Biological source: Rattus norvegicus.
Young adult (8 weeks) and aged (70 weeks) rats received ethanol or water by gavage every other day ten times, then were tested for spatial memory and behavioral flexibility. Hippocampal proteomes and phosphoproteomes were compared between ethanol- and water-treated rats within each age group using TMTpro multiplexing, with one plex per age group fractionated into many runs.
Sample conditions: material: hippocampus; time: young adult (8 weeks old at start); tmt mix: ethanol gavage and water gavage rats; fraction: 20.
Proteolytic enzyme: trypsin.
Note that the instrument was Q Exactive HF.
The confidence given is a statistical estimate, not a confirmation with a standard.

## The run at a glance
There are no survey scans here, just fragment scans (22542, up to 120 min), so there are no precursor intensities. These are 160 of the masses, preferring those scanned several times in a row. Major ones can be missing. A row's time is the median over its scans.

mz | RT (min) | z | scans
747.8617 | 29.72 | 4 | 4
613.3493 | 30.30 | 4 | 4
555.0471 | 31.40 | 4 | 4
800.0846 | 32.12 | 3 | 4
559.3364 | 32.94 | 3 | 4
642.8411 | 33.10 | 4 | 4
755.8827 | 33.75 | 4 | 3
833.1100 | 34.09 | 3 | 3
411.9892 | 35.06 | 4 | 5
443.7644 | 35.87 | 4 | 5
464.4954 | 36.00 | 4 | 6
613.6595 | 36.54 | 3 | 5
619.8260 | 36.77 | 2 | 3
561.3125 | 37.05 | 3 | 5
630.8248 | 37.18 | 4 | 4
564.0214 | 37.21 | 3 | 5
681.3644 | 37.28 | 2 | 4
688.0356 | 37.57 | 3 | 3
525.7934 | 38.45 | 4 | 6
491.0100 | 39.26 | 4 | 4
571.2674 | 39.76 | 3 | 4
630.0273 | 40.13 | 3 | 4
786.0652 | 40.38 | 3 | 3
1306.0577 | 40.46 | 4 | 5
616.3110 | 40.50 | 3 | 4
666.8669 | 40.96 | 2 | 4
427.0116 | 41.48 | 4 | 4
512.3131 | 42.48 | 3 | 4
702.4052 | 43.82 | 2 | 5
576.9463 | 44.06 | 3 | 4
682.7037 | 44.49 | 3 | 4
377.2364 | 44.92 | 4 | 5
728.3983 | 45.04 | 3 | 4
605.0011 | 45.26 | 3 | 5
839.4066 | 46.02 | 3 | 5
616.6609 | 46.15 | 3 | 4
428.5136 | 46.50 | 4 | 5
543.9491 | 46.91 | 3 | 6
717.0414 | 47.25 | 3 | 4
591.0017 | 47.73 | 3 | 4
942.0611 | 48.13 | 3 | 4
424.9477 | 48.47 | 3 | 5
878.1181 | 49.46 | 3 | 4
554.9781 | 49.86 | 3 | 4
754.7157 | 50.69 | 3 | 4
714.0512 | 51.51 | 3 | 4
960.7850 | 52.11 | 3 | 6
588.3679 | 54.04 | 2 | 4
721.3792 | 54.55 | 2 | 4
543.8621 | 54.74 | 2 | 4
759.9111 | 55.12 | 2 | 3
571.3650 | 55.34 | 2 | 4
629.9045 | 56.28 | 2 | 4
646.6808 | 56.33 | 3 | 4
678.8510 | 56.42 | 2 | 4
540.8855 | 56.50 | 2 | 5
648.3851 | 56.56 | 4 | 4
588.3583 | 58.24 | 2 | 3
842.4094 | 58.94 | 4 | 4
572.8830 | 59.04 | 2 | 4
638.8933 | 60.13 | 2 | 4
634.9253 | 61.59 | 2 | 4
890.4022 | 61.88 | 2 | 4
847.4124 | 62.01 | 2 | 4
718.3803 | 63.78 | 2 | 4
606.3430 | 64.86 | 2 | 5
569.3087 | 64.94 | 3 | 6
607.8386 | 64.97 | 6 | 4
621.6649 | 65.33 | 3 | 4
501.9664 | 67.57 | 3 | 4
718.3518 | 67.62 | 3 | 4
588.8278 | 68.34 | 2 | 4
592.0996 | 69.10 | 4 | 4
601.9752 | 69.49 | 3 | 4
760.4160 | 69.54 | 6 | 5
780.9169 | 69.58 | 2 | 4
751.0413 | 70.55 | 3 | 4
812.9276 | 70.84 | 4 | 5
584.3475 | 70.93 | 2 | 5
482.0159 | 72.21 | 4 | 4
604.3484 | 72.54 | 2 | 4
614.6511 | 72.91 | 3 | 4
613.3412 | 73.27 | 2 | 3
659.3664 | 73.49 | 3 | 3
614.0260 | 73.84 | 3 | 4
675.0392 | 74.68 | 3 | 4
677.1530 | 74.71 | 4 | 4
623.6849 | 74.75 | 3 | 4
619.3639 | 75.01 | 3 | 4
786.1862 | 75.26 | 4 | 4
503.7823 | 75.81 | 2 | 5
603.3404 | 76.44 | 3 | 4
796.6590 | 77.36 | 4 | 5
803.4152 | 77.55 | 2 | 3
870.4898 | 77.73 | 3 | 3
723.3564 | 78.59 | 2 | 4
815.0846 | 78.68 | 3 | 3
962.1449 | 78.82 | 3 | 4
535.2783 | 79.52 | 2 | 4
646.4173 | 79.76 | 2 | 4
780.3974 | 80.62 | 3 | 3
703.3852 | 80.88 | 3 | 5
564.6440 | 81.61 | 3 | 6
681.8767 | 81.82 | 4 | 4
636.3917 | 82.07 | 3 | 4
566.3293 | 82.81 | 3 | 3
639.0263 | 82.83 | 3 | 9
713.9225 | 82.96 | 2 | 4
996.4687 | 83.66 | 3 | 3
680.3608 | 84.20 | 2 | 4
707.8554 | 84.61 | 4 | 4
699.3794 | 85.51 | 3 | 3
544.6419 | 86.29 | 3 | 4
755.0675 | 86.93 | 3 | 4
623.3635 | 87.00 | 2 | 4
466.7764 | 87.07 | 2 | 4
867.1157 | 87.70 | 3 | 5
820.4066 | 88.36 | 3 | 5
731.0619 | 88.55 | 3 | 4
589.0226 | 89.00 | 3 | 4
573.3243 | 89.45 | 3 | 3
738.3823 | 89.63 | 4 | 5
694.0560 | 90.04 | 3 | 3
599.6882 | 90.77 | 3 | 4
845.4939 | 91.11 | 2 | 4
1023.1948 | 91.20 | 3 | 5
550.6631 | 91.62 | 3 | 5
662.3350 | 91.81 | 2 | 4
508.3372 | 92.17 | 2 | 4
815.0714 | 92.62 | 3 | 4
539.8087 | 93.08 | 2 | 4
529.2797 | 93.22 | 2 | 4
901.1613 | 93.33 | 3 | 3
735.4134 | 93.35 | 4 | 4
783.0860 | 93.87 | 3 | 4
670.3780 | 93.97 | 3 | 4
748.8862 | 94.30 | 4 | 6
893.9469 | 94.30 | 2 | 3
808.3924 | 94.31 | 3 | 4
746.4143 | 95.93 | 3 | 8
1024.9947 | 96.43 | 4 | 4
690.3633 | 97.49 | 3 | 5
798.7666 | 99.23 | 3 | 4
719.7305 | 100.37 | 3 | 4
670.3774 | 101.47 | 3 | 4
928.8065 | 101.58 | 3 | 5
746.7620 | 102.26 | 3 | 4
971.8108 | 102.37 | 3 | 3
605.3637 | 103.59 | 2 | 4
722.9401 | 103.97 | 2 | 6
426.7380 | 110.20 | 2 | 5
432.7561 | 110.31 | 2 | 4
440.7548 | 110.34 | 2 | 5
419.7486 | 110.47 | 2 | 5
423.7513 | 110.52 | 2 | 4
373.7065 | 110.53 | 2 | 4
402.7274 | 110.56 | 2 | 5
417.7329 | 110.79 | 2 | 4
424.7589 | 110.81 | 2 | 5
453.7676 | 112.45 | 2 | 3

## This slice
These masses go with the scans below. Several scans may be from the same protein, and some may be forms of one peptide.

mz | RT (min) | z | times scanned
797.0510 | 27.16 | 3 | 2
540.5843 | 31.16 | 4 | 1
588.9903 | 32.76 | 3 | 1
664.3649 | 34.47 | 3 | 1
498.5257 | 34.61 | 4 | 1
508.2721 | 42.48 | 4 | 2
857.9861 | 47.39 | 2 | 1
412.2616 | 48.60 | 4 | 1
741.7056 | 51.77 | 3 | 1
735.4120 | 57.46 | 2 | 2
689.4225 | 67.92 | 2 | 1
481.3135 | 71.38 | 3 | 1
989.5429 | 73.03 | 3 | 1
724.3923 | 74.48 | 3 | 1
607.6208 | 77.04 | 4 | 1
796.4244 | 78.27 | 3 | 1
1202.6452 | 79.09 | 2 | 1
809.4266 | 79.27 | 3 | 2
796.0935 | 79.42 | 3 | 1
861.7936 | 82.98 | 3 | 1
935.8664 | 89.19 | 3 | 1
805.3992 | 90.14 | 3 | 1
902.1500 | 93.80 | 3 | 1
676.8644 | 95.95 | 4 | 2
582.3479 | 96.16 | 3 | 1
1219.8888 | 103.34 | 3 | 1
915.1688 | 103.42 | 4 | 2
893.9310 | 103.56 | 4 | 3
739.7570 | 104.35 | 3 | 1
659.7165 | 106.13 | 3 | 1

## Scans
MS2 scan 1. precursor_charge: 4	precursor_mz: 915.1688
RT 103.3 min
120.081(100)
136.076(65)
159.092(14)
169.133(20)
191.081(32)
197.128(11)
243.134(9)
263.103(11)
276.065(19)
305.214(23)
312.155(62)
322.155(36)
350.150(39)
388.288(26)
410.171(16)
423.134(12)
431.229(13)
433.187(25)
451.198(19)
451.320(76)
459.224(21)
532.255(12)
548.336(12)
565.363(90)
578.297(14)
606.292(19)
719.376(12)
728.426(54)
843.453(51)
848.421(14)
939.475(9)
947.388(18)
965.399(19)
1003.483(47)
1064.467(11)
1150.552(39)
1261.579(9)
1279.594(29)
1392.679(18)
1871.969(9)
First choice: YWTVGSDSSVTSSSDTPVDFFLEFC[Carbamidomethyl]DYNK[TMTpro] (prob. 0.90)
From: Fascin (Fscn1, P85845)
Peak assignments:
120.081  imm(F)
136.076  imm(Y)
159.092  imm(W)
169.133  internal PV-CO
197.128  internal PV
243.134  internal LE
263.103  internal DF
276.065  internal C[Carbamidomethyl]D
305.214  whole tag
312.155  internal PVD
322.155  a2+
350.150  b2+
410.171  internal DFF
423.134  internal FC[Carbamidomethyl]D
433.187  b3-H2O+
451.198  b3+
451.320  y1+
459.224  internal PVDF
532.255  b4-H2O+
548.336  y2-NH3+
565.363  y2+
606.292  internal PVDFF
719.376  internal PVDFFL
728.426  y3+
843.453  y4+
965.399  b9-H2O+
1003.483  y5+
1064.467  b10-H2O+
1150.552  y6+
1261.579  y7-H2O+
1279.594  y7+
1392.679  y8+

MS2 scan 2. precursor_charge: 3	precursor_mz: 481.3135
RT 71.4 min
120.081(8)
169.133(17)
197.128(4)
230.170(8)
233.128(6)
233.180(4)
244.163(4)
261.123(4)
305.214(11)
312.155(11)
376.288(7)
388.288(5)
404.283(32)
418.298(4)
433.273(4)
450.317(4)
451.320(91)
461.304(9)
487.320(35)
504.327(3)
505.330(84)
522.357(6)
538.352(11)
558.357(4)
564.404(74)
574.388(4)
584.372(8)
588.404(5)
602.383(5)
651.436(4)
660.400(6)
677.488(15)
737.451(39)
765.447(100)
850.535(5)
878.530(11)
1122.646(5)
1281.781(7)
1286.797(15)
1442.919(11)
First choice: [TMTpro]-VTPYILK[TMTpro] (prob. 0.99)
From: RCG54790, isoform CRA_c (Tomm5, A6IJ86)
Peak assignments:
233.128  internal PY-CO
261.123  internal PY
305.214  whole tag
376.288  a1+
404.283  b1+
451.320  y1+
487.320  b2-H2O+
505.330  b2+
564.404  y2+
574.388  a3+
584.372  b3-H2O+
602.383  b3+
677.488  y3+
737.451  a4+
765.447  b4+
850.535  a5+
878.530  b5+

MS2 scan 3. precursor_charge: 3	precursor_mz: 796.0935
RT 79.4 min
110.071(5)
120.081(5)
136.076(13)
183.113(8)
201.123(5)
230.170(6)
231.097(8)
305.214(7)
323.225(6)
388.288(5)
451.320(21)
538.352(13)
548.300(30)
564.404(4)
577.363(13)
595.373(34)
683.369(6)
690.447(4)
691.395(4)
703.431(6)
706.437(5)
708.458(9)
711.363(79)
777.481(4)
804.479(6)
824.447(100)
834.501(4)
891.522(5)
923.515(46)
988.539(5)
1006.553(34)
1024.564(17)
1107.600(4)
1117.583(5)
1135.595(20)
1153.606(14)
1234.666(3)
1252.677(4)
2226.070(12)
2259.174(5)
First choice: [TMTpro]-GADYLVTEVENGGS[Dehydrated]LGSK[TMTpro] (prob. 0.90)
From: Pyruvate kinase PKM (Pkm, P11980)
Peak assignments:
136.076  imm(Y)
183.113  internal S[Dehydrated]L
201.123  internal VT
231.097  internal TE
305.214  whole tag
451.320  y1+
538.352  y2+
548.300  b3+
577.363  y3-H2O+
595.373  y3+
683.369  a4+
690.447  y4-H2O+
708.458  y4+
711.363  b4+
777.481  y5+
824.447  b5+
834.501  y6+
891.522  y7+
923.515  b6+
988.539  y8-NH3+
1006.553  b7-H2O+
1024.564  b7+
1117.583  y9-NH3+
1135.595  b8-H2O+
1153.606  b8+
1234.666  b9-H2O+
1252.677  b9+

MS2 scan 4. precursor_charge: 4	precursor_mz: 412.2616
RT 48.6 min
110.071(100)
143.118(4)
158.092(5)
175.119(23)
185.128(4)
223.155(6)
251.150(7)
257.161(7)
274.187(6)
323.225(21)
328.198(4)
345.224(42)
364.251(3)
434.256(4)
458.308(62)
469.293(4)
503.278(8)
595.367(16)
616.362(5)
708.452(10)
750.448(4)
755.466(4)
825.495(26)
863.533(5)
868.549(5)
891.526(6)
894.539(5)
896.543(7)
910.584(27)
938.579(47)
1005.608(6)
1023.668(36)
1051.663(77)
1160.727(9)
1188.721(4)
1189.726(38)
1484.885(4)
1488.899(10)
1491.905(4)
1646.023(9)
First choice: unassigned

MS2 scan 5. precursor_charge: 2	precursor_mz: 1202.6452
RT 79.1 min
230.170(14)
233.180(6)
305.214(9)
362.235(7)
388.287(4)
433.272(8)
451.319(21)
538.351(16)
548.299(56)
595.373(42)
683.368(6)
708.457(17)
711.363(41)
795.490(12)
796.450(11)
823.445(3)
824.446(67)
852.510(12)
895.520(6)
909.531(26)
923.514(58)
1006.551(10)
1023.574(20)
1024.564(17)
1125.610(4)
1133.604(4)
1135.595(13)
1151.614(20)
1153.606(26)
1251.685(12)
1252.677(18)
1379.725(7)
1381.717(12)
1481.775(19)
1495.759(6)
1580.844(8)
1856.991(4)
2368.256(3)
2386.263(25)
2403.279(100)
Compared with scan 3, this peptide measures about 18.02 Da heavier. Shared peaks include scan 3's b6+, b7+, b8+, b9+, y1+, y2+, y3+ and y4+. Shifted by that mass: scan 3's y5+ to 795.490, y6+ to 852.510, y7+ to 909.531.
First choice: [TMTpro]-GADYLVTEVENGGSLGSK[TMTpro] (prob. 0.99)
From: Pyruvate kinase PKM (Pkm, P11980)
Peak assignments:
305.214  whole tag
362.235  b1+
433.272  b2+
451.319  y1+
538.351  y2+
548.299  b3+
595.373  y3+
683.368  a4+
708.457  y4+
711.363  b4+
795.490  y5+
796.450  a5+
824.446  b5+
852.510  y6+
895.520  a6+
909.531  y7+
923.514  b6+
1006.551  b7-H2O+
1023.574  y8+
1024.564  b7+
1125.610  a8+
1135.595  b8-H2O+
1153.606  b8+
1251.685  y10+
1252.677  b9+
1381.717  b10+
1481.775  y12+
1495.759  b11+
1580.844  y13+
1856.991  y15+

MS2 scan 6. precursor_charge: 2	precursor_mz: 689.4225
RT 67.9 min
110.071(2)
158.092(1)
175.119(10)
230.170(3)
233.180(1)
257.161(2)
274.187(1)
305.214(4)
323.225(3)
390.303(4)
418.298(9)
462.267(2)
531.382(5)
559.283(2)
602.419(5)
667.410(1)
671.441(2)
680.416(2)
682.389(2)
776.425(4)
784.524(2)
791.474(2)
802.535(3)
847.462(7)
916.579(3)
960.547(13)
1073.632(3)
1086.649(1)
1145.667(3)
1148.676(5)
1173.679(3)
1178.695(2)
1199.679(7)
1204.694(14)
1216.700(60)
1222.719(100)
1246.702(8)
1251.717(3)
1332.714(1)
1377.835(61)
First choice: [TMTpro]-LLASINSTVR (prob. 0.99)
From: DNA damage-binding protein 1 (Ddb1, Q9ESW0)
Peak assignments:
158.092  y1-NH3+
175.119  y1+
257.161  y2-NH3+
274.187  y2+
305.214  whole tag
390.303  a1+
418.298  b1+
462.267  y4+
531.382  b2+
559.283  y5-NH3+
602.419  b3+
671.441  b4-H2O+
680.416  p-H2O++
776.425  y7+
784.524  b5-H2O+
802.535  b5+
847.462  y8+
916.579  b6+
960.547  y9+
1086.649  b8-H2O+
1377.835  p+

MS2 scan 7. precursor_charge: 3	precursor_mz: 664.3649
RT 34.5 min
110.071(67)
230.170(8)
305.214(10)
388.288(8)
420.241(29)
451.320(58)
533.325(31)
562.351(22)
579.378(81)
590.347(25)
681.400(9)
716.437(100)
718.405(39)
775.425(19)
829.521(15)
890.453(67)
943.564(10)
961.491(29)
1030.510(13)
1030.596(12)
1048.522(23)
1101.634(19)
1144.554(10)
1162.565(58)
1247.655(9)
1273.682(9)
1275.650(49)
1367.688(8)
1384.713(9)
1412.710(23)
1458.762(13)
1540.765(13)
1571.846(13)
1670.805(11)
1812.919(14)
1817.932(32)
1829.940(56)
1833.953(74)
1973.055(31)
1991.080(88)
First choice: [TMTpro]-DIGQGDASNLHQK[TMTpro] (prob. 0.99)
From: Large neutral amino acids transporter small subunit 1 (Slc7a5, Q63016)
Peak assignments:
110.071  imm(H)
305.214  whole tag
420.241  b1+
451.320  y1+
533.325  b2+
562.351  a3+
579.378  y2+
590.347  b3+
716.437  y3+
718.405  b4+
775.425  b5+
829.521  y4+
890.453  b6+
943.564  y5+
961.491  b7+
1030.510  b8-H2O+
1030.596  y6+
1048.522  b8+
1101.634  y7+
1144.554  b9-H2O+
1162.565  b9+
1247.655  a10+
1273.682  y9+
1275.650  b10+
1384.713  y10-NH3+
1412.710  b11+
1458.762  y11+
1540.765  b12+
1571.846  y12+
1991.080  p+

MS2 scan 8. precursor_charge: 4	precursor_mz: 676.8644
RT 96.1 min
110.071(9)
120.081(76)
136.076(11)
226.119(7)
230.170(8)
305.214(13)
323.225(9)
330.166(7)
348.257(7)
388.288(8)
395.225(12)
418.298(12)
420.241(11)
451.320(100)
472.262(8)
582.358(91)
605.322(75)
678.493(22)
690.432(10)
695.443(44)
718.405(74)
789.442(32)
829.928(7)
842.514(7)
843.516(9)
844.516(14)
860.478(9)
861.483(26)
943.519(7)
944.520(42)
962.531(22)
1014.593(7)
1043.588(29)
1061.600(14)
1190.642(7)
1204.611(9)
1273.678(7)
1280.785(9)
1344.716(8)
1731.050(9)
First choice: [TMTpro]-N[Deamidated]GQLAATVETAGDSELFLMK[TMTpro] (prob. 0.90)
From: Fascin (Fscn1, P85845)
Peak assignments:
120.081  imm(F)
305.214  whole tag
330.166  internal TVE
420.241  b1+
451.320  y1+
582.358  y2+
605.322  b3+
695.443  y3+
718.405  b4+
789.442  b5+
842.514  y4+
860.478  b6+
943.519  b7-H2O+

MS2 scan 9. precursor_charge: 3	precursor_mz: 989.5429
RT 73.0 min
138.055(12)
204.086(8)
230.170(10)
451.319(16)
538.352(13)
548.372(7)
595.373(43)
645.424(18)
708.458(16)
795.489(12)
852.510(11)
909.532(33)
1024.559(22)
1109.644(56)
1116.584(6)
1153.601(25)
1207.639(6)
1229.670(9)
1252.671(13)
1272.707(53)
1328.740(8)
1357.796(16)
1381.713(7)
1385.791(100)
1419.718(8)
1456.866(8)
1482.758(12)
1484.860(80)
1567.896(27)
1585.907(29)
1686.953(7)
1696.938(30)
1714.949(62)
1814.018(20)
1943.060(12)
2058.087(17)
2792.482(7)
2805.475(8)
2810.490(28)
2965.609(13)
Relative to scan 5, the neutral mass is about 562.33 Da heavier. Shared peaks include that scan's y1+, y2+, y3+, y4+, y5+, y6+ and y7+. Moved by the same mass: scan 5's b11+ to 2058.087 (b13+ here).
First choice: [TMTpro]-EK[TMTpro]GADYLVTEVEN[Deamidated]GGSLGSK[TMTpro] (prob. 0.99)
From: Pyruvate kinase PKM (Pkm, P11980)
Peak assignments:
451.319  y1+
538.352  y2+
595.373  y3+
708.458  y4+
795.489  y5+
852.510  y6+
909.532  y7+
1024.559  y8+
1109.644  b5+
1153.601  y9+
1252.671  y10+
1272.707  b6+
1357.796  a7+
1381.713  y11+
1385.791  b7+
1456.866  a8+
1482.758  y12+
1484.860  b8+
1567.896  b9-H2O+
1585.907  b9+
1686.953  a10+
1696.938  b10-H2O+
1714.949  b10+
1814.018  b11+
1943.060  b12+
2058.087  b13+

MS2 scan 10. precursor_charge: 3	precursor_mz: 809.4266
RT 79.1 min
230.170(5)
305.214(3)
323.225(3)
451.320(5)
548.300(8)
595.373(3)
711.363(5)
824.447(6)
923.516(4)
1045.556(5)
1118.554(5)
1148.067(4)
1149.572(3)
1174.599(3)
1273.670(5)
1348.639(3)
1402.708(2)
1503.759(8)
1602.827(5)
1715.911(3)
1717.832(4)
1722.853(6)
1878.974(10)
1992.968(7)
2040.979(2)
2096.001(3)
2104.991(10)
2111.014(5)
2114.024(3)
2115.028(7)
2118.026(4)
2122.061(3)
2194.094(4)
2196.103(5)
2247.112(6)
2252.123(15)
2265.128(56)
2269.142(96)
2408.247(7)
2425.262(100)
Against scan 5, the neutral mass is about 21.98 Da heavier. Recurring here: that scan's b3+, b4+, b5+, b6+, y1+ and y3+. Shifted by that mass: that scan's y10+ to 1273.670, y12+ to 1503.759, y13+ to 1602.827, y15+ to 1878.974.
First choice: [TMTpro]-GADYLVTEVENGGSLGSK[TMTpro] with a sodium ion in place of a proton (+21.982 Da); the site is not settled (prob. 0.90)
From: Pyruvate kinase PKM (Pkm, P11980)
Peak assignments:
305.214  whole tag
451.320  y1+
548.300  b3+
595.373  y3+
711.363  b4+
824.447  b5+
923.516  b6+
1174.599  y9+
1273.670  y10+
1402.708  y11+
1503.759  y12+
1602.827  y13+
1715.911  y14+
1878.974  y15+

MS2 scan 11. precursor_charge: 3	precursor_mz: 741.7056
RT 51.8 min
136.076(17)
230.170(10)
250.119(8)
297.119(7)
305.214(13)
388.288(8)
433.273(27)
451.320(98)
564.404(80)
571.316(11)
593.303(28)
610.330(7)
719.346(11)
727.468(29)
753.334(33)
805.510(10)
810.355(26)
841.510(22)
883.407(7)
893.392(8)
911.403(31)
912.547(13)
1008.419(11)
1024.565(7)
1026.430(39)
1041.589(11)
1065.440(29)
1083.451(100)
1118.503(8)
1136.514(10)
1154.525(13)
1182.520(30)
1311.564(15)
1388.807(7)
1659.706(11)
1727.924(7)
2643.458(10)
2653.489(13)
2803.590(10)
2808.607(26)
First choice: [TMTpro]-QC[Carbamidomethyl]C[Carbamidomethyl]GTDGVEANYIK[TMTpro] (prob. 0.99)
From: Splicing factor 3B subunit 1 (Sf3b1, G3V7T6)
Peak assignments:
136.076  imm(Y)
305.214  whole tag
433.273  b1+
451.320  y1+
564.404  y2+
593.303  b2+
727.468  y3+
753.334  b3+
810.355  b4+
841.510  y4+
883.407  a5+
893.392  b5-H2O+
911.403  b5+
912.547  y5+
1008.419  b6-H2O+
1024.565  y6-NH3+
1026.430  b6+
1041.589  y6+
1065.440  b7-H2O+
1083.451  b7+
1154.525  a8+
1182.520  b8+
1311.564  b9+
1659.706  b12+

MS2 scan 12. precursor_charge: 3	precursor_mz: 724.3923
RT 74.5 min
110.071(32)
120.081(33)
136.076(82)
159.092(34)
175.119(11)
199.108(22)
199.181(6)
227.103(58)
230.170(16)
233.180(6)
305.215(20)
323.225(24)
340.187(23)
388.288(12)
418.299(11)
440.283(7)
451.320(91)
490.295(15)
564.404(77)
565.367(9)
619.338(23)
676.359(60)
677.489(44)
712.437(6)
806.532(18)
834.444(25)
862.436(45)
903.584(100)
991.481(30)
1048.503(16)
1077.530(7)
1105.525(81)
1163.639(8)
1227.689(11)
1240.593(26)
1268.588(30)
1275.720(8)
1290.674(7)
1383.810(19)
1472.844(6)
First choice: [TMTpro]-GQEGWEGGYPEIIK[TMTpro] (prob. 0.99)
From: tRNA (cytosine(34)-C(5))-methyltransferase (Nsun2, D4A3S8)
Peak assignments:
136.076  imm(Y)
159.092  imm(W)
199.108  internal PE-CO
227.103  internal PE
305.215  whole tag
340.187  internal PEI
451.320  y1+
490.295  b2+
564.404  y2+
619.338  b3+
676.359  b4+
677.489  y3+
806.532  y4+
834.444  a5+
862.436  b5+
903.584  y5+
991.481  b6+
1048.503  b7+
1077.530  a8+
1105.525  b8+
1240.593  a9+
1268.588  b9+

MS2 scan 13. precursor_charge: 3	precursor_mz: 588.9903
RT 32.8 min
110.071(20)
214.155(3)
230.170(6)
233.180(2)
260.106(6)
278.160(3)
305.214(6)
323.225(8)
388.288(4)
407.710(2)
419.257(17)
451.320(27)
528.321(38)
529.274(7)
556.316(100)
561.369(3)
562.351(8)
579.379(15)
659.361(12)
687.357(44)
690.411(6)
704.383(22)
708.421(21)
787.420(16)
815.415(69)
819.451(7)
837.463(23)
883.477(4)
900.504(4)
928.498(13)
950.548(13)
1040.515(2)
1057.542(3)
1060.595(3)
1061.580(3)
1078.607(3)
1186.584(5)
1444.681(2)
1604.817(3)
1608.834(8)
First choice: [TMTpro]-GGHMQLEEQK[TMTpro] (prob. 0.99)
From: Ras and Rab interactor 1 (Rin1, P97680)
Peak assignments:
110.071  imm(H)
260.106  internal MQ
305.214  whole tag
419.257  b2+
451.320  y1+
528.321  a3+
529.274  b7++
556.316  b3+
561.369  y2-H2O+
562.351  y2-NH3+
579.379  y2+
659.361  a4+
687.357  b4+
690.411  y3-H2O+
708.421  y3+
787.420  a5+
815.415  b5+
819.451  y4-H2O+
837.463  y4+
900.504  a6+
928.498  b6+
950.548  y5+
1040.515  b7-NH3+
1057.542  b7+
1060.595  y6-H2O+
1061.580  y6-NH3+
1078.607  y6+
1186.584  b8+

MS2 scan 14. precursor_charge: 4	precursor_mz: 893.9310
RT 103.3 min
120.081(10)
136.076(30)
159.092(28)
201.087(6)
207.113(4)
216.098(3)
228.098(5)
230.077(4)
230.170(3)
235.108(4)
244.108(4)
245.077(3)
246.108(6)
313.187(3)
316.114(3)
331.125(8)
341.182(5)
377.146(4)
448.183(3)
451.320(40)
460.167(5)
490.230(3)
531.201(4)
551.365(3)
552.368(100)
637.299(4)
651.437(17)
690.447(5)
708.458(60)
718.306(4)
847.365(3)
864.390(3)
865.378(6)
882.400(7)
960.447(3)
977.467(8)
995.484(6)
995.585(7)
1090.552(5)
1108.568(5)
First choice: SGTIFDNFLITNDEAYAEEFGNETWGVTK[TMTpro] (prob. 0.90)
From: Calreticulin (Calr, P18418)
Peak assignments:
120.081  imm(F)
136.076  imm(Y)
159.092  imm(W)
201.087  internal EA
207.113  internal AY-CO
216.098  internal TN
228.098  b3-H2O+
230.077  internal DN
235.108  internal AY
244.108  internal WG
245.077  internal DE
246.108  b3+
316.114  internal DEA
331.125  internal TND
341.182  b4-H2O+
377.146  internal FDN
448.183  internal EFGN
451.320  y1+
460.167  internal TNDE
490.230  internal IFDN
552.368  y2+
651.437  y3+
690.447  y4-H2O+
708.458  y4+
718.306  b7-NH3+
864.390  b8-H2O+
865.378  b8-NH3+
882.400  b8+
977.467  b9-H2O+
995.484  b9+
995.585  y6+
1090.552  b10-H2O+
1108.568  b10+

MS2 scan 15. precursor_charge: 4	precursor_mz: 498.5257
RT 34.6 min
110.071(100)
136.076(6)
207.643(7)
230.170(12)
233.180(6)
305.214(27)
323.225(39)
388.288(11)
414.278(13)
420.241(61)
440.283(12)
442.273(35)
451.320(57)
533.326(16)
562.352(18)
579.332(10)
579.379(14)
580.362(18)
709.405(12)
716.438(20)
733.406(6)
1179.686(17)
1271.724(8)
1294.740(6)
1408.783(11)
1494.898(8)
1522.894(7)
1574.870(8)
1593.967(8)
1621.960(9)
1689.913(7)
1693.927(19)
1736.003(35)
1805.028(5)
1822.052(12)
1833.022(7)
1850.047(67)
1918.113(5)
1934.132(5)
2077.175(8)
Same neutral mass as scan 7, in a different charge state and at about the same time. Recurring here: that scan's b1+, b2+, y1+, y2+ and y3+.
First choice: [TMTpro]-DIGQGDASNLHQK[TMTpro] (prob. 0.90)
From: Large neutral amino acids transporter small subunit 1 (Slc7a5, Q63016)
Peak assignments:
110.071  imm(H)
305.214  whole tag
420.241  b1+
451.320  y1+
533.326  b2+
562.352  a3+
579.379  y2+
716.438  y3+

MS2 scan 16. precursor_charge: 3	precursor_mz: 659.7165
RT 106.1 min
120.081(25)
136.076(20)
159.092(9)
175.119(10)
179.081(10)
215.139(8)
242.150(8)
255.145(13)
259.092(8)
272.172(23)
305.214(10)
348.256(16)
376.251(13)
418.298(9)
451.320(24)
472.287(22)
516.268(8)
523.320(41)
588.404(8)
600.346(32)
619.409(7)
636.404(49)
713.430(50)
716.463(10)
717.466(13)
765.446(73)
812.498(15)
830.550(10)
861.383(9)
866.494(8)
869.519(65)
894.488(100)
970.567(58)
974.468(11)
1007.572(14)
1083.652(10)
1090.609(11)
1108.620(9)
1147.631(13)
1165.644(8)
First choice: [TMTpro]-AFLEELTGVLQSLPR (prob. 0.99)
From: Serine/threonine-protein kinase 11-interacting protein (Stk11ip, A0A8I6AVQ2)
Peak assignments:
120.081  imm(F)
175.119  y1+
215.139  internal LT
242.150  internal LQ
255.145  y2-NH3+
259.092  internal EE
272.172  y2+
305.214  whole tag
348.256  a1+
376.251  b1+
472.287  y4+
523.320  b2+
600.346  y5+
636.404  b3+
713.430  y6+
765.446  b4+
812.498  y7+
866.494  a5+
869.519  y8+
894.488  b5+
970.567  y9+
1007.572  b6+
1083.652  y10+
1090.609  b7-H2O+
1108.620  b7+
1147.631  b8-H2O+
1165.644  b8+

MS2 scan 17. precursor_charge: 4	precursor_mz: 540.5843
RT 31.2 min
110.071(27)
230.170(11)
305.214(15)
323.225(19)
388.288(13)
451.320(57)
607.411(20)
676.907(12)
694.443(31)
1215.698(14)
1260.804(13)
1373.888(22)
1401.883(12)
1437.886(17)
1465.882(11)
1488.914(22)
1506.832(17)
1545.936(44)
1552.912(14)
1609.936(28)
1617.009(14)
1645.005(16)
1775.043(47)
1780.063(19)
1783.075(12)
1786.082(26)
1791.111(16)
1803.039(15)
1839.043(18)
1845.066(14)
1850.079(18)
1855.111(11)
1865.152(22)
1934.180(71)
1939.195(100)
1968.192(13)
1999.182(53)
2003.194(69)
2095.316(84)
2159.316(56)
First choice: [TMTpro]-K[TMTpro]RPM[Oxidation]SQISGVK[TMTpro] (prob. 0.99)
From: 3',5'-cyclic-AMP phosphodiesterase 4D (Pde4d, P14270)
Peak assignments:
305.214  whole tag
451.320  y1+
607.411  y3+
676.907  b6++
694.443  y4+
1401.883  b7-CH4SO+
1437.886  a7+
1465.882  b7+
1488.914  b8-CH4SO+
1545.936  b9-CH4SO+
1552.912  b8+
1609.936  b9+
1645.005  b10-CH4SO+
2159.316  p+

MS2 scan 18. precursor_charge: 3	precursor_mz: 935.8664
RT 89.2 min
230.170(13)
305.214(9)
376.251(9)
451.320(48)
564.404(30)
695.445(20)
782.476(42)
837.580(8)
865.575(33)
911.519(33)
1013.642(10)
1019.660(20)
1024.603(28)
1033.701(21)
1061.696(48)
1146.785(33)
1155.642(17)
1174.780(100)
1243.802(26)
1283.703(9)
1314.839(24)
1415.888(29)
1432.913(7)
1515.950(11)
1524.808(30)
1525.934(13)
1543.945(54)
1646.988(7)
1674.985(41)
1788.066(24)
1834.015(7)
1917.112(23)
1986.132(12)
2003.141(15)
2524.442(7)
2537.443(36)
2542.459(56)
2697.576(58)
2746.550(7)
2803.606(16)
First choice: [TMTpro]-AGK[TMTpro]PVIC[Carbamidomethyl]ATQM[Oxidation]LESMIK[TMTpro] (prob. 0.99)
From: Pyruvate kinase PKM (Pkm, P11980)
Peak assignments:
305.214  whole tag
376.251  b1+
451.320  y1+
564.404  y2+
695.445  y3+
782.476  y4+
837.580  a3+
865.575  b3+
911.519  y5+
1024.603  y6+
1033.701  a5+
1061.696  b5+
1146.785  a6+
1174.780  b6+

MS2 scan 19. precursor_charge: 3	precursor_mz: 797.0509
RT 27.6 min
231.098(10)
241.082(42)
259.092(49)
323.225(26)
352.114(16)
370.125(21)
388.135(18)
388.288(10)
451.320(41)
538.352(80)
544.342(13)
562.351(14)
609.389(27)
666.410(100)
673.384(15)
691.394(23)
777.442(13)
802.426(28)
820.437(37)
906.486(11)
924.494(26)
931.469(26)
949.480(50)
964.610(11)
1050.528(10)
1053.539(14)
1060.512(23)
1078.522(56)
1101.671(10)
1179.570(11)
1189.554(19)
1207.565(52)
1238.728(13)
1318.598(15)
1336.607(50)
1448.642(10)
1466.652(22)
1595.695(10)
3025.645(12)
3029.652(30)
First choice: K[TMTpro]EEEEEEEEEEGASK[TMTpro] (prob. 0.85) / EK[TMTpro]EEEEEEEEEGASK[TMTpro] (prob. 0.10)
From: Alpha-internexin (Ina, P23565)
Peak assignments (best match):
231.098  internal EE-CO
241.082  internal EE-H2O
259.092  internal EE
370.125  internal EEE-H2O
388.135  internal EEE
451.320  y1+
538.352  y2+
544.342  b2-H2O+
562.351  b2+
609.389  y3+
666.410  y4+
673.384  b3-H2O+
691.394  b3+
777.442  y5-H2O+
802.426  b4-H2O+
820.437  b4+
906.486  y6-H2O+
924.494  y6+
931.469  b5-H2O+
949.480  b5+
1050.528  a6+
1053.539  y7+
1060.512  b6-H2O+
1078.522  b6+
1179.570  a7+
1189.554  b7-H2O+
1207.565  b7+
1318.598  b8-H2O+
1336.607  b8+

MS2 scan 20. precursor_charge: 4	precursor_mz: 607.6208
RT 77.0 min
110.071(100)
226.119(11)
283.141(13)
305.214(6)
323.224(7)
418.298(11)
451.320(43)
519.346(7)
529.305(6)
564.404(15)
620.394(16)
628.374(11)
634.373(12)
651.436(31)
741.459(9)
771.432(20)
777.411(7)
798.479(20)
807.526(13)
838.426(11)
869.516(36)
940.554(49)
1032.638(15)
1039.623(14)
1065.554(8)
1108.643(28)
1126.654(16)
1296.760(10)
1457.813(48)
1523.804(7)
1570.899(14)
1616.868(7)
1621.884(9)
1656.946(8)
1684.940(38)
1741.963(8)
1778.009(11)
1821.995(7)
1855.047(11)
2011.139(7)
First choice: [TMTpro]-HSVLGAAVSIGVPQGVSLK[TMTpro] (prob. 0.99)
From: DnaJ homolog subfamily C member 11 (Dnajc11, A6IUF7)
Peak assignments:
110.071  imm(H)
226.119  internal PQ
283.141  internal PQG
305.214  whole tag
451.320  y1+
529.305  b2+
564.404  y2+
628.374  b3+
651.436  y3+
741.459  b4+
798.479  b5+
807.526  y5+
869.516  b6+
940.554  b7+
1032.638  y7+
1039.623  b8+
1108.643  b9-H2O+
1126.654  b9+
1296.760  b11+

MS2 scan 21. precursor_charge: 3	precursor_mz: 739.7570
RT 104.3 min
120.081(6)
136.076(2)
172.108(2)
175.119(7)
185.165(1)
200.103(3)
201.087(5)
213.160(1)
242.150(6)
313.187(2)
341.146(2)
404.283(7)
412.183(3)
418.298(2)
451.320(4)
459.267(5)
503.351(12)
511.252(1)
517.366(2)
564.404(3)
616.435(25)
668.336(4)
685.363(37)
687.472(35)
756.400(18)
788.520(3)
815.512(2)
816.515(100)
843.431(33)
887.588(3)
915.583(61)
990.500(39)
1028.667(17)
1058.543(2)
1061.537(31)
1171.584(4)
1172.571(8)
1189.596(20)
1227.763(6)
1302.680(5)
First choice: [TMTpro]-VVLAEVIQAFSAPENAVR (prob. 0.99)
From: Protein C10 (Grcc10, A6ILJ7)
Peak assignments:
120.081  imm(F)
172.108  internal QA-CO
175.119  y1+
185.165  internal VL-CO
200.103  internal QA
201.087  internal AE
213.160  internal VL
242.150  internal IQ
313.187  internal IQA
341.146  internal PEN
404.283  b1+
412.183  internal APEN
459.267  y4+
503.351  b2+
511.252  internal PENAV
616.435  b3+
668.336  y6-NH3+
685.363  y6+
687.472  b4+
756.400  y7+
788.520  a5+
816.515  b5+
843.431  y8+
887.588  a6+
915.583  b6+
990.500  y9+
1028.667  b7+
1061.537  y10+
1171.584  y11-H2O+
1172.571  y11-NH3+
1189.596  y11+
1227.763  b9+
1302.680  y12+

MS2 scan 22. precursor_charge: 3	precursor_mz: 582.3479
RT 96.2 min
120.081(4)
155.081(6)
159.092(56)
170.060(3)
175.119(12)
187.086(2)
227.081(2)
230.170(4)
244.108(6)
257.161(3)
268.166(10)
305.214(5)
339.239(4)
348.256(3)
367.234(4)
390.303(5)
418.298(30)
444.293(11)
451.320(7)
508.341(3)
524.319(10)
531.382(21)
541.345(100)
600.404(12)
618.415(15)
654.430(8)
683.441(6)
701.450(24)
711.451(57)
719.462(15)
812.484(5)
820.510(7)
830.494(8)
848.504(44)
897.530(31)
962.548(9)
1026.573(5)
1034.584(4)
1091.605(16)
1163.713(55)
First choice: [TMTpro]-LLSTEWGLPGLVR (prob. 0.99)
From: PRELI domain containing 3A (Prelid3a, D3ZAN9)
Peak assignments:
155.081  internal PG
159.092  imm(W)
175.119  y1+
244.108  internal WG
257.161  y2-NH3+
268.166  internal GLP
305.214  whole tag
367.234  internal PGLV
390.303  a1+
418.298  b1+
444.293  y4+
524.319  y5-NH3+
531.382  b2+
541.345  y5+
600.404  b3-H2O+
618.415  b3+
654.430  y6+
701.450  b4-H2O+
711.451  y7+
719.462  b4+
820.510  a5+
830.494  b5-H2O+
848.504  b5+
897.530  y8+
1026.573  y9+
1034.584  b6+
1091.605  b7+

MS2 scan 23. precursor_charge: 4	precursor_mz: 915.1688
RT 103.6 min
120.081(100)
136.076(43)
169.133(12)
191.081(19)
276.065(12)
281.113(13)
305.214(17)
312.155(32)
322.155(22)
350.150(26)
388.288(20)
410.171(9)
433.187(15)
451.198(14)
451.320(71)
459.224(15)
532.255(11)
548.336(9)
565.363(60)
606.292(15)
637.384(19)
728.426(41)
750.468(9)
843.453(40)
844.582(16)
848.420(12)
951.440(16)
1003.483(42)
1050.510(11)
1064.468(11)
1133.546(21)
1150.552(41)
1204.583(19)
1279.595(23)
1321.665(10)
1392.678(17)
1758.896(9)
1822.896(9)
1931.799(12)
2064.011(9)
The same precursor as scan 1 and at about the same time. Shared peaks include that scan's y1+, y2+, y3+, y4+, y5+, y6+, y7+ and y8+.
First choice: YWTVGSDSSVTSSSDTPVDFFLEFC[Carbamidomethyl]DYNK[TMTpro] (prob. 0.90)
From: Fascin (Fscn1, P85845)
Peak assignments:
120.081  imm(F)
136.076  imm(Y)
276.065  internal C[Carbamidomethyl]D
305.214  whole tag
312.155  internal PVD
322.155  a2+
350.150  b2+
410.171  internal DFF
433.187  b3-H2O+
451.198  b3+
451.320  y1+
459.224  internal PVDF
532.255  b4-H2O+
548.336  y2-NH3+
565.363  y2+
606.292  internal PVDFF
728.426  y3+
843.453  y4+
1003.483  y5+
1064.468  b10-H2O+
1150.552  y6+
1279.595  y7+
1392.678  y8+

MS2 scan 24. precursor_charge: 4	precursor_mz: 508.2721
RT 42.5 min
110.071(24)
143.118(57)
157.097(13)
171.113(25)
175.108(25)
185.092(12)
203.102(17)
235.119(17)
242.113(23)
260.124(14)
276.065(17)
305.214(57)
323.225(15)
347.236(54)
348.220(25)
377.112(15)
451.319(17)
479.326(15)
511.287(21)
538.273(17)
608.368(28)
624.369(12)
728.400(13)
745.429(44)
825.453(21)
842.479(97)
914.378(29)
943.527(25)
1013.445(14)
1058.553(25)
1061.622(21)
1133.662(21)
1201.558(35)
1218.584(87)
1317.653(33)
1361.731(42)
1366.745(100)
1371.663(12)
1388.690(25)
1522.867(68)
First choice: [TMTpro]-TTGLVGLAVC[Carbamidomethyl]DTPHER (prob. 0.60)
From: NADH dehydrogenase [ubiquinone] 1 alpha subcomplex subunit 5 (Ndufa5, Q63362), if the peptide is right
Peak assignments:
110.071  imm(H)
305.214  whole tag
538.273  y4+
914.378  y7+
1013.445  y8+

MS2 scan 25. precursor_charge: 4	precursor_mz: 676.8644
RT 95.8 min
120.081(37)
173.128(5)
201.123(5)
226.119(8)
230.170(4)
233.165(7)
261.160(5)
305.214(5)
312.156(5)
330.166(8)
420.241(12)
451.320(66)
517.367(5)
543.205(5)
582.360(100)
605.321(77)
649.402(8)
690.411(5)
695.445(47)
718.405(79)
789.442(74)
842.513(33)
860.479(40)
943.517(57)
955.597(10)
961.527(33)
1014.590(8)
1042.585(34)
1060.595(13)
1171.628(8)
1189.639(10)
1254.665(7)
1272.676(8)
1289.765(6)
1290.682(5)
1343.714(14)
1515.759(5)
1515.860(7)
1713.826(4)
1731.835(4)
Same precursor as scan 8 and at about the same time. Shared peaks include that scan's b3+, b4+, b5+, b6+, y1+, y2+, y3+ and y4+.
First choice: [TMTpro]-N[Deamidated]GQLAATVETAGDSELFLMK[TMTpro] (prob. 0.99)
From: Fascin (Fscn1, P85845)
Peak assignments:
120.081  imm(F)
173.128  internal TV-CO
201.123  internal TV
233.165  internal LF-CO
261.160  internal LF
305.214  whole tag
312.156  internal TVE-H2O
330.166  internal TVE
420.241  b1+
451.320  y1+
582.360  y2+
605.321  b3+
690.411  a4+
695.445  y3+
718.405  b4+
789.442  b5+
842.513  y4+
860.479  b6+
943.517  b7-H2O+
955.597  y5+
961.527  b7+
1042.585  b8-H2O+
1060.595  b8+
1171.628  b9-H2O+
1189.639  b9+
1272.676  b10-H2O+
1290.682  b10+
1343.714  y9+
1515.759  b13-H2O+
1731.835  b15-H2O+

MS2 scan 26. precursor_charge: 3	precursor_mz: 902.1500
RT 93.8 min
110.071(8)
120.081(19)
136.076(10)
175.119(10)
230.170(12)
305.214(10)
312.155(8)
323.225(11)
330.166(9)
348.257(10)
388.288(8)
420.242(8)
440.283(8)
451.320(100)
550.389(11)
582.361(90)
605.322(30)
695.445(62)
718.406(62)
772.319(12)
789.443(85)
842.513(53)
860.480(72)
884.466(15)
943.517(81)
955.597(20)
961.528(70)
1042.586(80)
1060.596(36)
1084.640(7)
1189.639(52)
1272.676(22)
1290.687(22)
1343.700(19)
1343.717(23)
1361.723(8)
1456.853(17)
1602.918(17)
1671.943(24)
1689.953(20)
The same neutral mass as scan 8, at another charge, but 2 min earlier. Shared peaks include scan 8's b3+, b4+, b5+, b6+, y1+, y2+, y3+ and y4+.
First choice: [TMTpro]-N[Deamidated]GQLAATVETAGDSELFLMK[TMTpro] (prob. 0.99)
From: Fascin (Fscn1, P85845)
Peak assignments:
120.081  imm(F)
305.214  whole tag
312.155  internal TVE-H2O
330.166  internal TVE
420.242  b1+
451.320  y1+
582.361  y2+
605.322  b3+
695.445  y3+
718.406  b4+
789.443  b5+
842.513  y4+
860.480  b6+
943.517  b7-H2O+
955.597  y5+
961.528  b7+
1042.586  b8-H2O+
1060.596  b8+
1084.640  y6+
1189.639  b9+
1272.676  b10-H2O+
1290.687  b10+
1343.717  y9+
1361.723  b11+

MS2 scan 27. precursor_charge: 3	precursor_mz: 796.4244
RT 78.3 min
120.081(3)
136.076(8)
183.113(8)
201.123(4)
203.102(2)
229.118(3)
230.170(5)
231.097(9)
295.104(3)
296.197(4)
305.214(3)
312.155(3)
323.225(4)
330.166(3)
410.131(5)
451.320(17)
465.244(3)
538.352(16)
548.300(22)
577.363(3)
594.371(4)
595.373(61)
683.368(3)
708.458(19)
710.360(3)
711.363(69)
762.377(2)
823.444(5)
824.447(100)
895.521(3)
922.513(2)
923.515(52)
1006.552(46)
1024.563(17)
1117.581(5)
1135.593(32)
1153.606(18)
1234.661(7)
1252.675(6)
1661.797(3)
Against scan 5, the neutral mass is about 17.02 Da lighter. Recurring here: that scan's b6+, b7+, b8+, b9+, y1+, y2+, y3+ and y4+. Shifted by that mass: that scan's y8+ to 1006.552, y10+ to 1234.661.
First choice: [TMTpro]-GADYLVTEVEN[Ammonia-loss]GGSLGSK[TMTpro] (prob. 0.70)
From: Pyruvate kinase PKM (Pkm, P11980), if the peptide is right
Peak assignments:
136.076  imm(Y)
183.113  internal VT-H2O
201.123  internal VT
203.102  internal TE-CO
229.118  internal EV
231.097  internal TE
305.214  whole tag
312.155  internal VTE-H2O
330.166  internal VTE
451.320  y1+
538.352  y2+
548.300  b3+
577.363  y3-H2O+
595.373  y3+
683.368  a4+
708.458  y4+
711.363  b4+
824.447  b5+
895.521  a6+
923.515  b6+
1006.552  y8+
1024.563  b7+
1117.581  y9-H2O+
1135.593  y9+
1153.606  b8+
1234.661  y10+
1252.675  b9+
1661.797  b14-H2O+

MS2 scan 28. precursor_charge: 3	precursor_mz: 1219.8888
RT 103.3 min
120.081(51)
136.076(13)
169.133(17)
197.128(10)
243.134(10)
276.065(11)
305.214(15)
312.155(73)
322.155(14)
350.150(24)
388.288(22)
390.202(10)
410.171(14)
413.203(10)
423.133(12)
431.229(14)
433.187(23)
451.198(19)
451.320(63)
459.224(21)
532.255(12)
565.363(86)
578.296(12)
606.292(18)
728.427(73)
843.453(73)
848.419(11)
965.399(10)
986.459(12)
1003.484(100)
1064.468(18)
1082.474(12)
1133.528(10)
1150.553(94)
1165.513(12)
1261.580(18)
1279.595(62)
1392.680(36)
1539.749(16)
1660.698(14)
The same neutral mass as scan 1, at another charge and at about the same time. Shared peaks include that scan's y1+, y2+, y3+, y4+, y5+, y6+, y7+ and y8+.
First choice: YWTVGSDSSVTSSSDTPVDFFLEFC[Carbamidomethyl]DYNK[TMTpro] (prob. 0.90)
From: Fascin (Fscn1, P85845)
Peak assignments:
120.081  imm(F)
136.076  imm(Y)
169.133  internal PV-CO
197.128  internal PV
243.134  internal LE
276.065  internal C[Carbamidomethyl]D
305.214  whole tag
312.155  internal PVD
322.155  a2+
350.150  b2+
390.202  internal FLE
410.171  internal DFF
413.203  internal DTPV
423.133  internal FC[Carbamidomethyl]D
433.187  b3-H2O+
451.198  b3+
451.320  y1+
459.224  internal PVDF
532.255  b4-H2O+
565.363  y2+
606.292  internal PVDFF
728.427  y3+
843.453  y4+
965.399  b9-H2O+
986.459  y5-NH3+
1003.484  y5+
1064.468  b10-H2O+
1082.474  b10+
1133.528  y6-NH3+
1150.553  y6+
1165.513  b11-H2O+
1261.580  y7-H2O+
1279.595  y7+
1392.680  y8+
1539.749  y9+
1660.698  b16+

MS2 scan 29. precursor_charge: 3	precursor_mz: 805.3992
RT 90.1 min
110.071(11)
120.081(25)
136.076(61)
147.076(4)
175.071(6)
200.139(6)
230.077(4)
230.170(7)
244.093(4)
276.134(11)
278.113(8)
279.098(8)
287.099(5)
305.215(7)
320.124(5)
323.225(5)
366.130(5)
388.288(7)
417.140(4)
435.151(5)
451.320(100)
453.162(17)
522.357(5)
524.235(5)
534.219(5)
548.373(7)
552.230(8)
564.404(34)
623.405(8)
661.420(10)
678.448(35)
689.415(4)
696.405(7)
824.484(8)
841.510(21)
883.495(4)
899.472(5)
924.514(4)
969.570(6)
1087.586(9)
First choice: SSYDVFQLEFNDGAYNIK[TMTpro] (prob. 0.90)
From: Fascin (Fscn1, P85845)
Peak assignments:
120.081  imm(F)
136.076  imm(Y)
147.076  a2+
175.071  b2+
230.077  internal ND
244.093  internal DGA
276.134  internal FQ
278.113  internal YN
279.098  internal YD
287.099  internal NDG
305.215  whole tag
320.124  b3-H2O+
366.130  internal SYD
435.151  b4-H2O+
451.320  y1+
453.162  b4+
524.235  a5+
534.219  b5-H2O+
552.230  b5+
564.404  y2+
661.420  y3-NH3+
678.448  y3+
824.484  y4-NH3+
841.510  y4+
969.570  y6+

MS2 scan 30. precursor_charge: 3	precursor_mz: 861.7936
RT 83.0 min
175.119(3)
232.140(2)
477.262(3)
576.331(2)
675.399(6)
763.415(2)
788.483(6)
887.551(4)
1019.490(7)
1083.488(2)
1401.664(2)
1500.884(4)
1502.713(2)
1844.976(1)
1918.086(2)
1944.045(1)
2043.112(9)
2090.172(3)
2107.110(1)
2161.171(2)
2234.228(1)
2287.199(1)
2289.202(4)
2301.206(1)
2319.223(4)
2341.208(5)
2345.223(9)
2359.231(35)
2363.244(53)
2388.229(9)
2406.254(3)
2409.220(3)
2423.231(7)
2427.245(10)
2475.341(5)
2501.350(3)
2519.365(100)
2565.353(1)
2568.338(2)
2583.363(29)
First choice: [TMTpro]-GDVVIVLTGWRPGSGFTNTM[Oxidation]R (prob. 0.90)
From: Pyruvate kinase PKM (Pkm, P11980)
Peak assignments:
175.119  y1+
477.262  b2+
576.331  b3+
675.399  b4+
788.483  b5+
887.551  b6+
1019.490  y10-CH4SO+
1083.488  y10+
1500.884  b11+
1844.976  y17-CH4SO+
1944.045  y18-CH4SO+
2043.112  y19-CH4SO+
2107.110  y19+
2161.171  b18+
2583.363  p+

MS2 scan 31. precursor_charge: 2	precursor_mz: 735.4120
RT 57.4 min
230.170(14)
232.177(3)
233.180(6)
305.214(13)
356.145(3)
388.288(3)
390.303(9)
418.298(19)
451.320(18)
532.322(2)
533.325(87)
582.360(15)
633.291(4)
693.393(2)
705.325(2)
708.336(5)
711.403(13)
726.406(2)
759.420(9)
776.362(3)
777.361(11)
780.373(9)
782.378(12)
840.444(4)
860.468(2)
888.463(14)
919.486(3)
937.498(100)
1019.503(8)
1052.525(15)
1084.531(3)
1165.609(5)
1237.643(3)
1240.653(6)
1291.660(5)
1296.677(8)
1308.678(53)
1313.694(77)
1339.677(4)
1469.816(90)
First choice: [TMTpro]-LDPEEMK[TMTpro] (prob. 0.99)
From: RCG54790, isoform CRA_c (Tomm5, A6IJ86)
Peak assignments:
305.214  whole tag
356.145  internal PEE
390.303  a1+
418.298  b1+
451.320  y1+
533.325  b2+
582.360  y2+
693.393  y3-H2O+
711.403  y3+
726.406  p-H2O++
759.420  b4+
840.444  y4+
860.468  a5+
888.463  b5+
919.486  y5-H2O+
937.498  y5+
1019.503  b6+
1052.525  y6+
1469.816  p+

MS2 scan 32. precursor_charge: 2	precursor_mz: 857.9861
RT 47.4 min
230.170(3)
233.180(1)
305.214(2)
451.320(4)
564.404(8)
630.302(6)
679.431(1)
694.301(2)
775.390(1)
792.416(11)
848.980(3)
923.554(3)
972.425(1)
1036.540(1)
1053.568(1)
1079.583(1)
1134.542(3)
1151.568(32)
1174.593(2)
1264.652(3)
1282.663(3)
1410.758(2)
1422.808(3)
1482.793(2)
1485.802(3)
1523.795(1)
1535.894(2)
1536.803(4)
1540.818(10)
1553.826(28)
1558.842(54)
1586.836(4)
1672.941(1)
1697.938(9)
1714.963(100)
First choice: [TMTpro]-SREDMIDIK[TMTpro] (prob. 0.99)
From: Ras-related protein Rab-6A (Rab6a, Q9WVB1)
Peak assignments:
305.214  whole tag
451.320  y1+
564.404  y2+
679.431  y3+
775.390  b4-NH3+
792.416  b4+
848.980  p-H2O++
923.554  y5+
1036.540  b6+
1134.542  b7-NH3+
1151.568  b7+
1264.652  b8+
1714.963  p+

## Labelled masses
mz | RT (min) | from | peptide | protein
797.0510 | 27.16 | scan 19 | K[TMTpro]EEEEEEEEEEGASK[TMTpro] | Ina
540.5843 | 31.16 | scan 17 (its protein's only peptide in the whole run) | [TMTpro]-K[TMTpro]RPM[Oxidation]SQISGVK[TMTpro] | Pde4d (rests on one peptide)
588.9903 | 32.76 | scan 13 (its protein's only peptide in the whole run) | [TMTpro]-GGHMQLEEQK[TMTpro] | Rin1 (rests on one peptide)
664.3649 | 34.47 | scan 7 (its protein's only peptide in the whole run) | [TMTpro]-DIGQGDASNLHQK[TMTpro] | Slc7a5 (rests on one peptide)
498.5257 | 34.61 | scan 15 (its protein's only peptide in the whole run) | [TMTpro]-DIGQGDASNLHQK[TMTpro] | Slc7a5 (rests on one peptide)
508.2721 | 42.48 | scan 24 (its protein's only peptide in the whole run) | [TMTpro]-TTGLVGLAVC[Carbamidomethyl]DTPHER (uncertain) | Ndufa5, if the peptide is right (rests on one peptide)
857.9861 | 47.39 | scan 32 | [TMTpro]-SREDMIDIK[TMTpro] | Rab6a
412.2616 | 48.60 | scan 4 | unknown | -
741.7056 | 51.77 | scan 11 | [TMTpro]-QC[Carbamidomethyl]C[Carbamidomethyl]GTDGVEANYIK[TMTpro] | Sf3b1
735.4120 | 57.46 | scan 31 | [TMTpro]-LDPEEMK[TMTpro] | Tomm5
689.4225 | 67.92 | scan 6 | [TMTpro]-LLASINSTVR | Ddb1
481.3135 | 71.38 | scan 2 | [TMTpro]-VTPYILK[TMTpro] | Tomm5
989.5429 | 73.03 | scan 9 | [TMTpro]-EK[TMTpro]GADYLVTEVEN[Deamidated]GGSLGSK[TMTpro] | Pkm
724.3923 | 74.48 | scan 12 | [TMTpro]-GQEGWEGGYPEIIK[TMTpro] | Nsun2
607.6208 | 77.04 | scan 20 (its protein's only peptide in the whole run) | [TMTpro]-HSVLGAAVSIGVPQGVSLK[TMTpro] | Dnajc11 (rests on one peptide)
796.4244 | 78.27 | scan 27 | [TMTpro]-GADYLVTEVEN[Ammonia-loss]GGSLGSK[TMTpro] (uncertain) | Pkm, if the peptide is right
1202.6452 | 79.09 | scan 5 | [TMTpro]-GADYLVTEVENGGSLGSK[TMTpro] | Pkm
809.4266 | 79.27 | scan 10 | [TMTpro]-GADYLVTEVENGGSLGSK[TMTpro], carrying a sodium ion in place of a proton (+21.982 Da) at an undetermined site | Pkm
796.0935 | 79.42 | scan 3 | [TMTpro]-GADYLVTEVENGGS[Dehydrated]LGSK[TMTpro] | Pkm
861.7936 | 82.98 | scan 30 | [TMTpro]-GDVVIVLTGWRPGSGFTNTM[Oxidation]R | Pkm
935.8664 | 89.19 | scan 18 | [TMTpro]-AGK[TMTpro]PVIC[Carbamidomethyl]ATQM[Oxidation]LESMIK[TMTpro] | Pkm
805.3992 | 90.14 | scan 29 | SSYDVFQLEFNDGAYNIK[TMTpro] | Fscn1
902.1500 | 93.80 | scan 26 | [TMTpro]-N[Deamidated]GQLAATVETAGDSELFLMK[TMTpro] | Fscn1
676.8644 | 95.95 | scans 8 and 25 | [TMTpro]-N[Deamidated]GQLAATVETAGDSELFLMK[TMTpro] | Fscn1
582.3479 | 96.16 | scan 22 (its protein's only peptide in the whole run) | [TMTpro]-LLSTEWGLPGLVR | Prelid3a (rests on one peptide)
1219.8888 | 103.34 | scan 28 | YWTVGSDSSVTSSSDTPVDFFLEFC[Carbamidomethyl]DYNK[TMTpro] | Fscn1
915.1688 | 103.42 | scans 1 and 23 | YWTVGSDSSVTSSSDTPVDFFLEFC[Carbamidomethyl]DYNK[TMTpro] | Fscn1
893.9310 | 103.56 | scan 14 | SGTIFDNFLITNDEAYAEEFGNETWGVTK[TMTpro] | Calr
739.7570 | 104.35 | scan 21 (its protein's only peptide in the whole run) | [TMTpro]-VVLAEVIQAFSAPENAVR | Grcc10 (rests on one peptide)
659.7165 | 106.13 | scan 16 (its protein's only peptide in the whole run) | [TMTpro]-AFLEELTGVLQSLPR | Stk11ip (rests on one peptide)

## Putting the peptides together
- Scans 1, 8, 23, 25, 26, 28 and 29: 3 peptides of Fascin (Fscn1, P85845). These scans cover residues 360-379, 409-426 and 432-460 of its 493 residues.
- Scans 2 and 31: 2 peptides of RCG54790, isoform CRA_c (Tomm5, A6IJ86). These scans cover residues 11-17 and 40-46 of its 51 residues.
- Scans 3, 5, 9, 10, 18 and 30: 4 peptides of Pyruvate kinase PKM (Pkm, P11980). These scans cover residues 187-206, 320-336 and 506-526 of its 531 residues. Scan 27 may belong here too.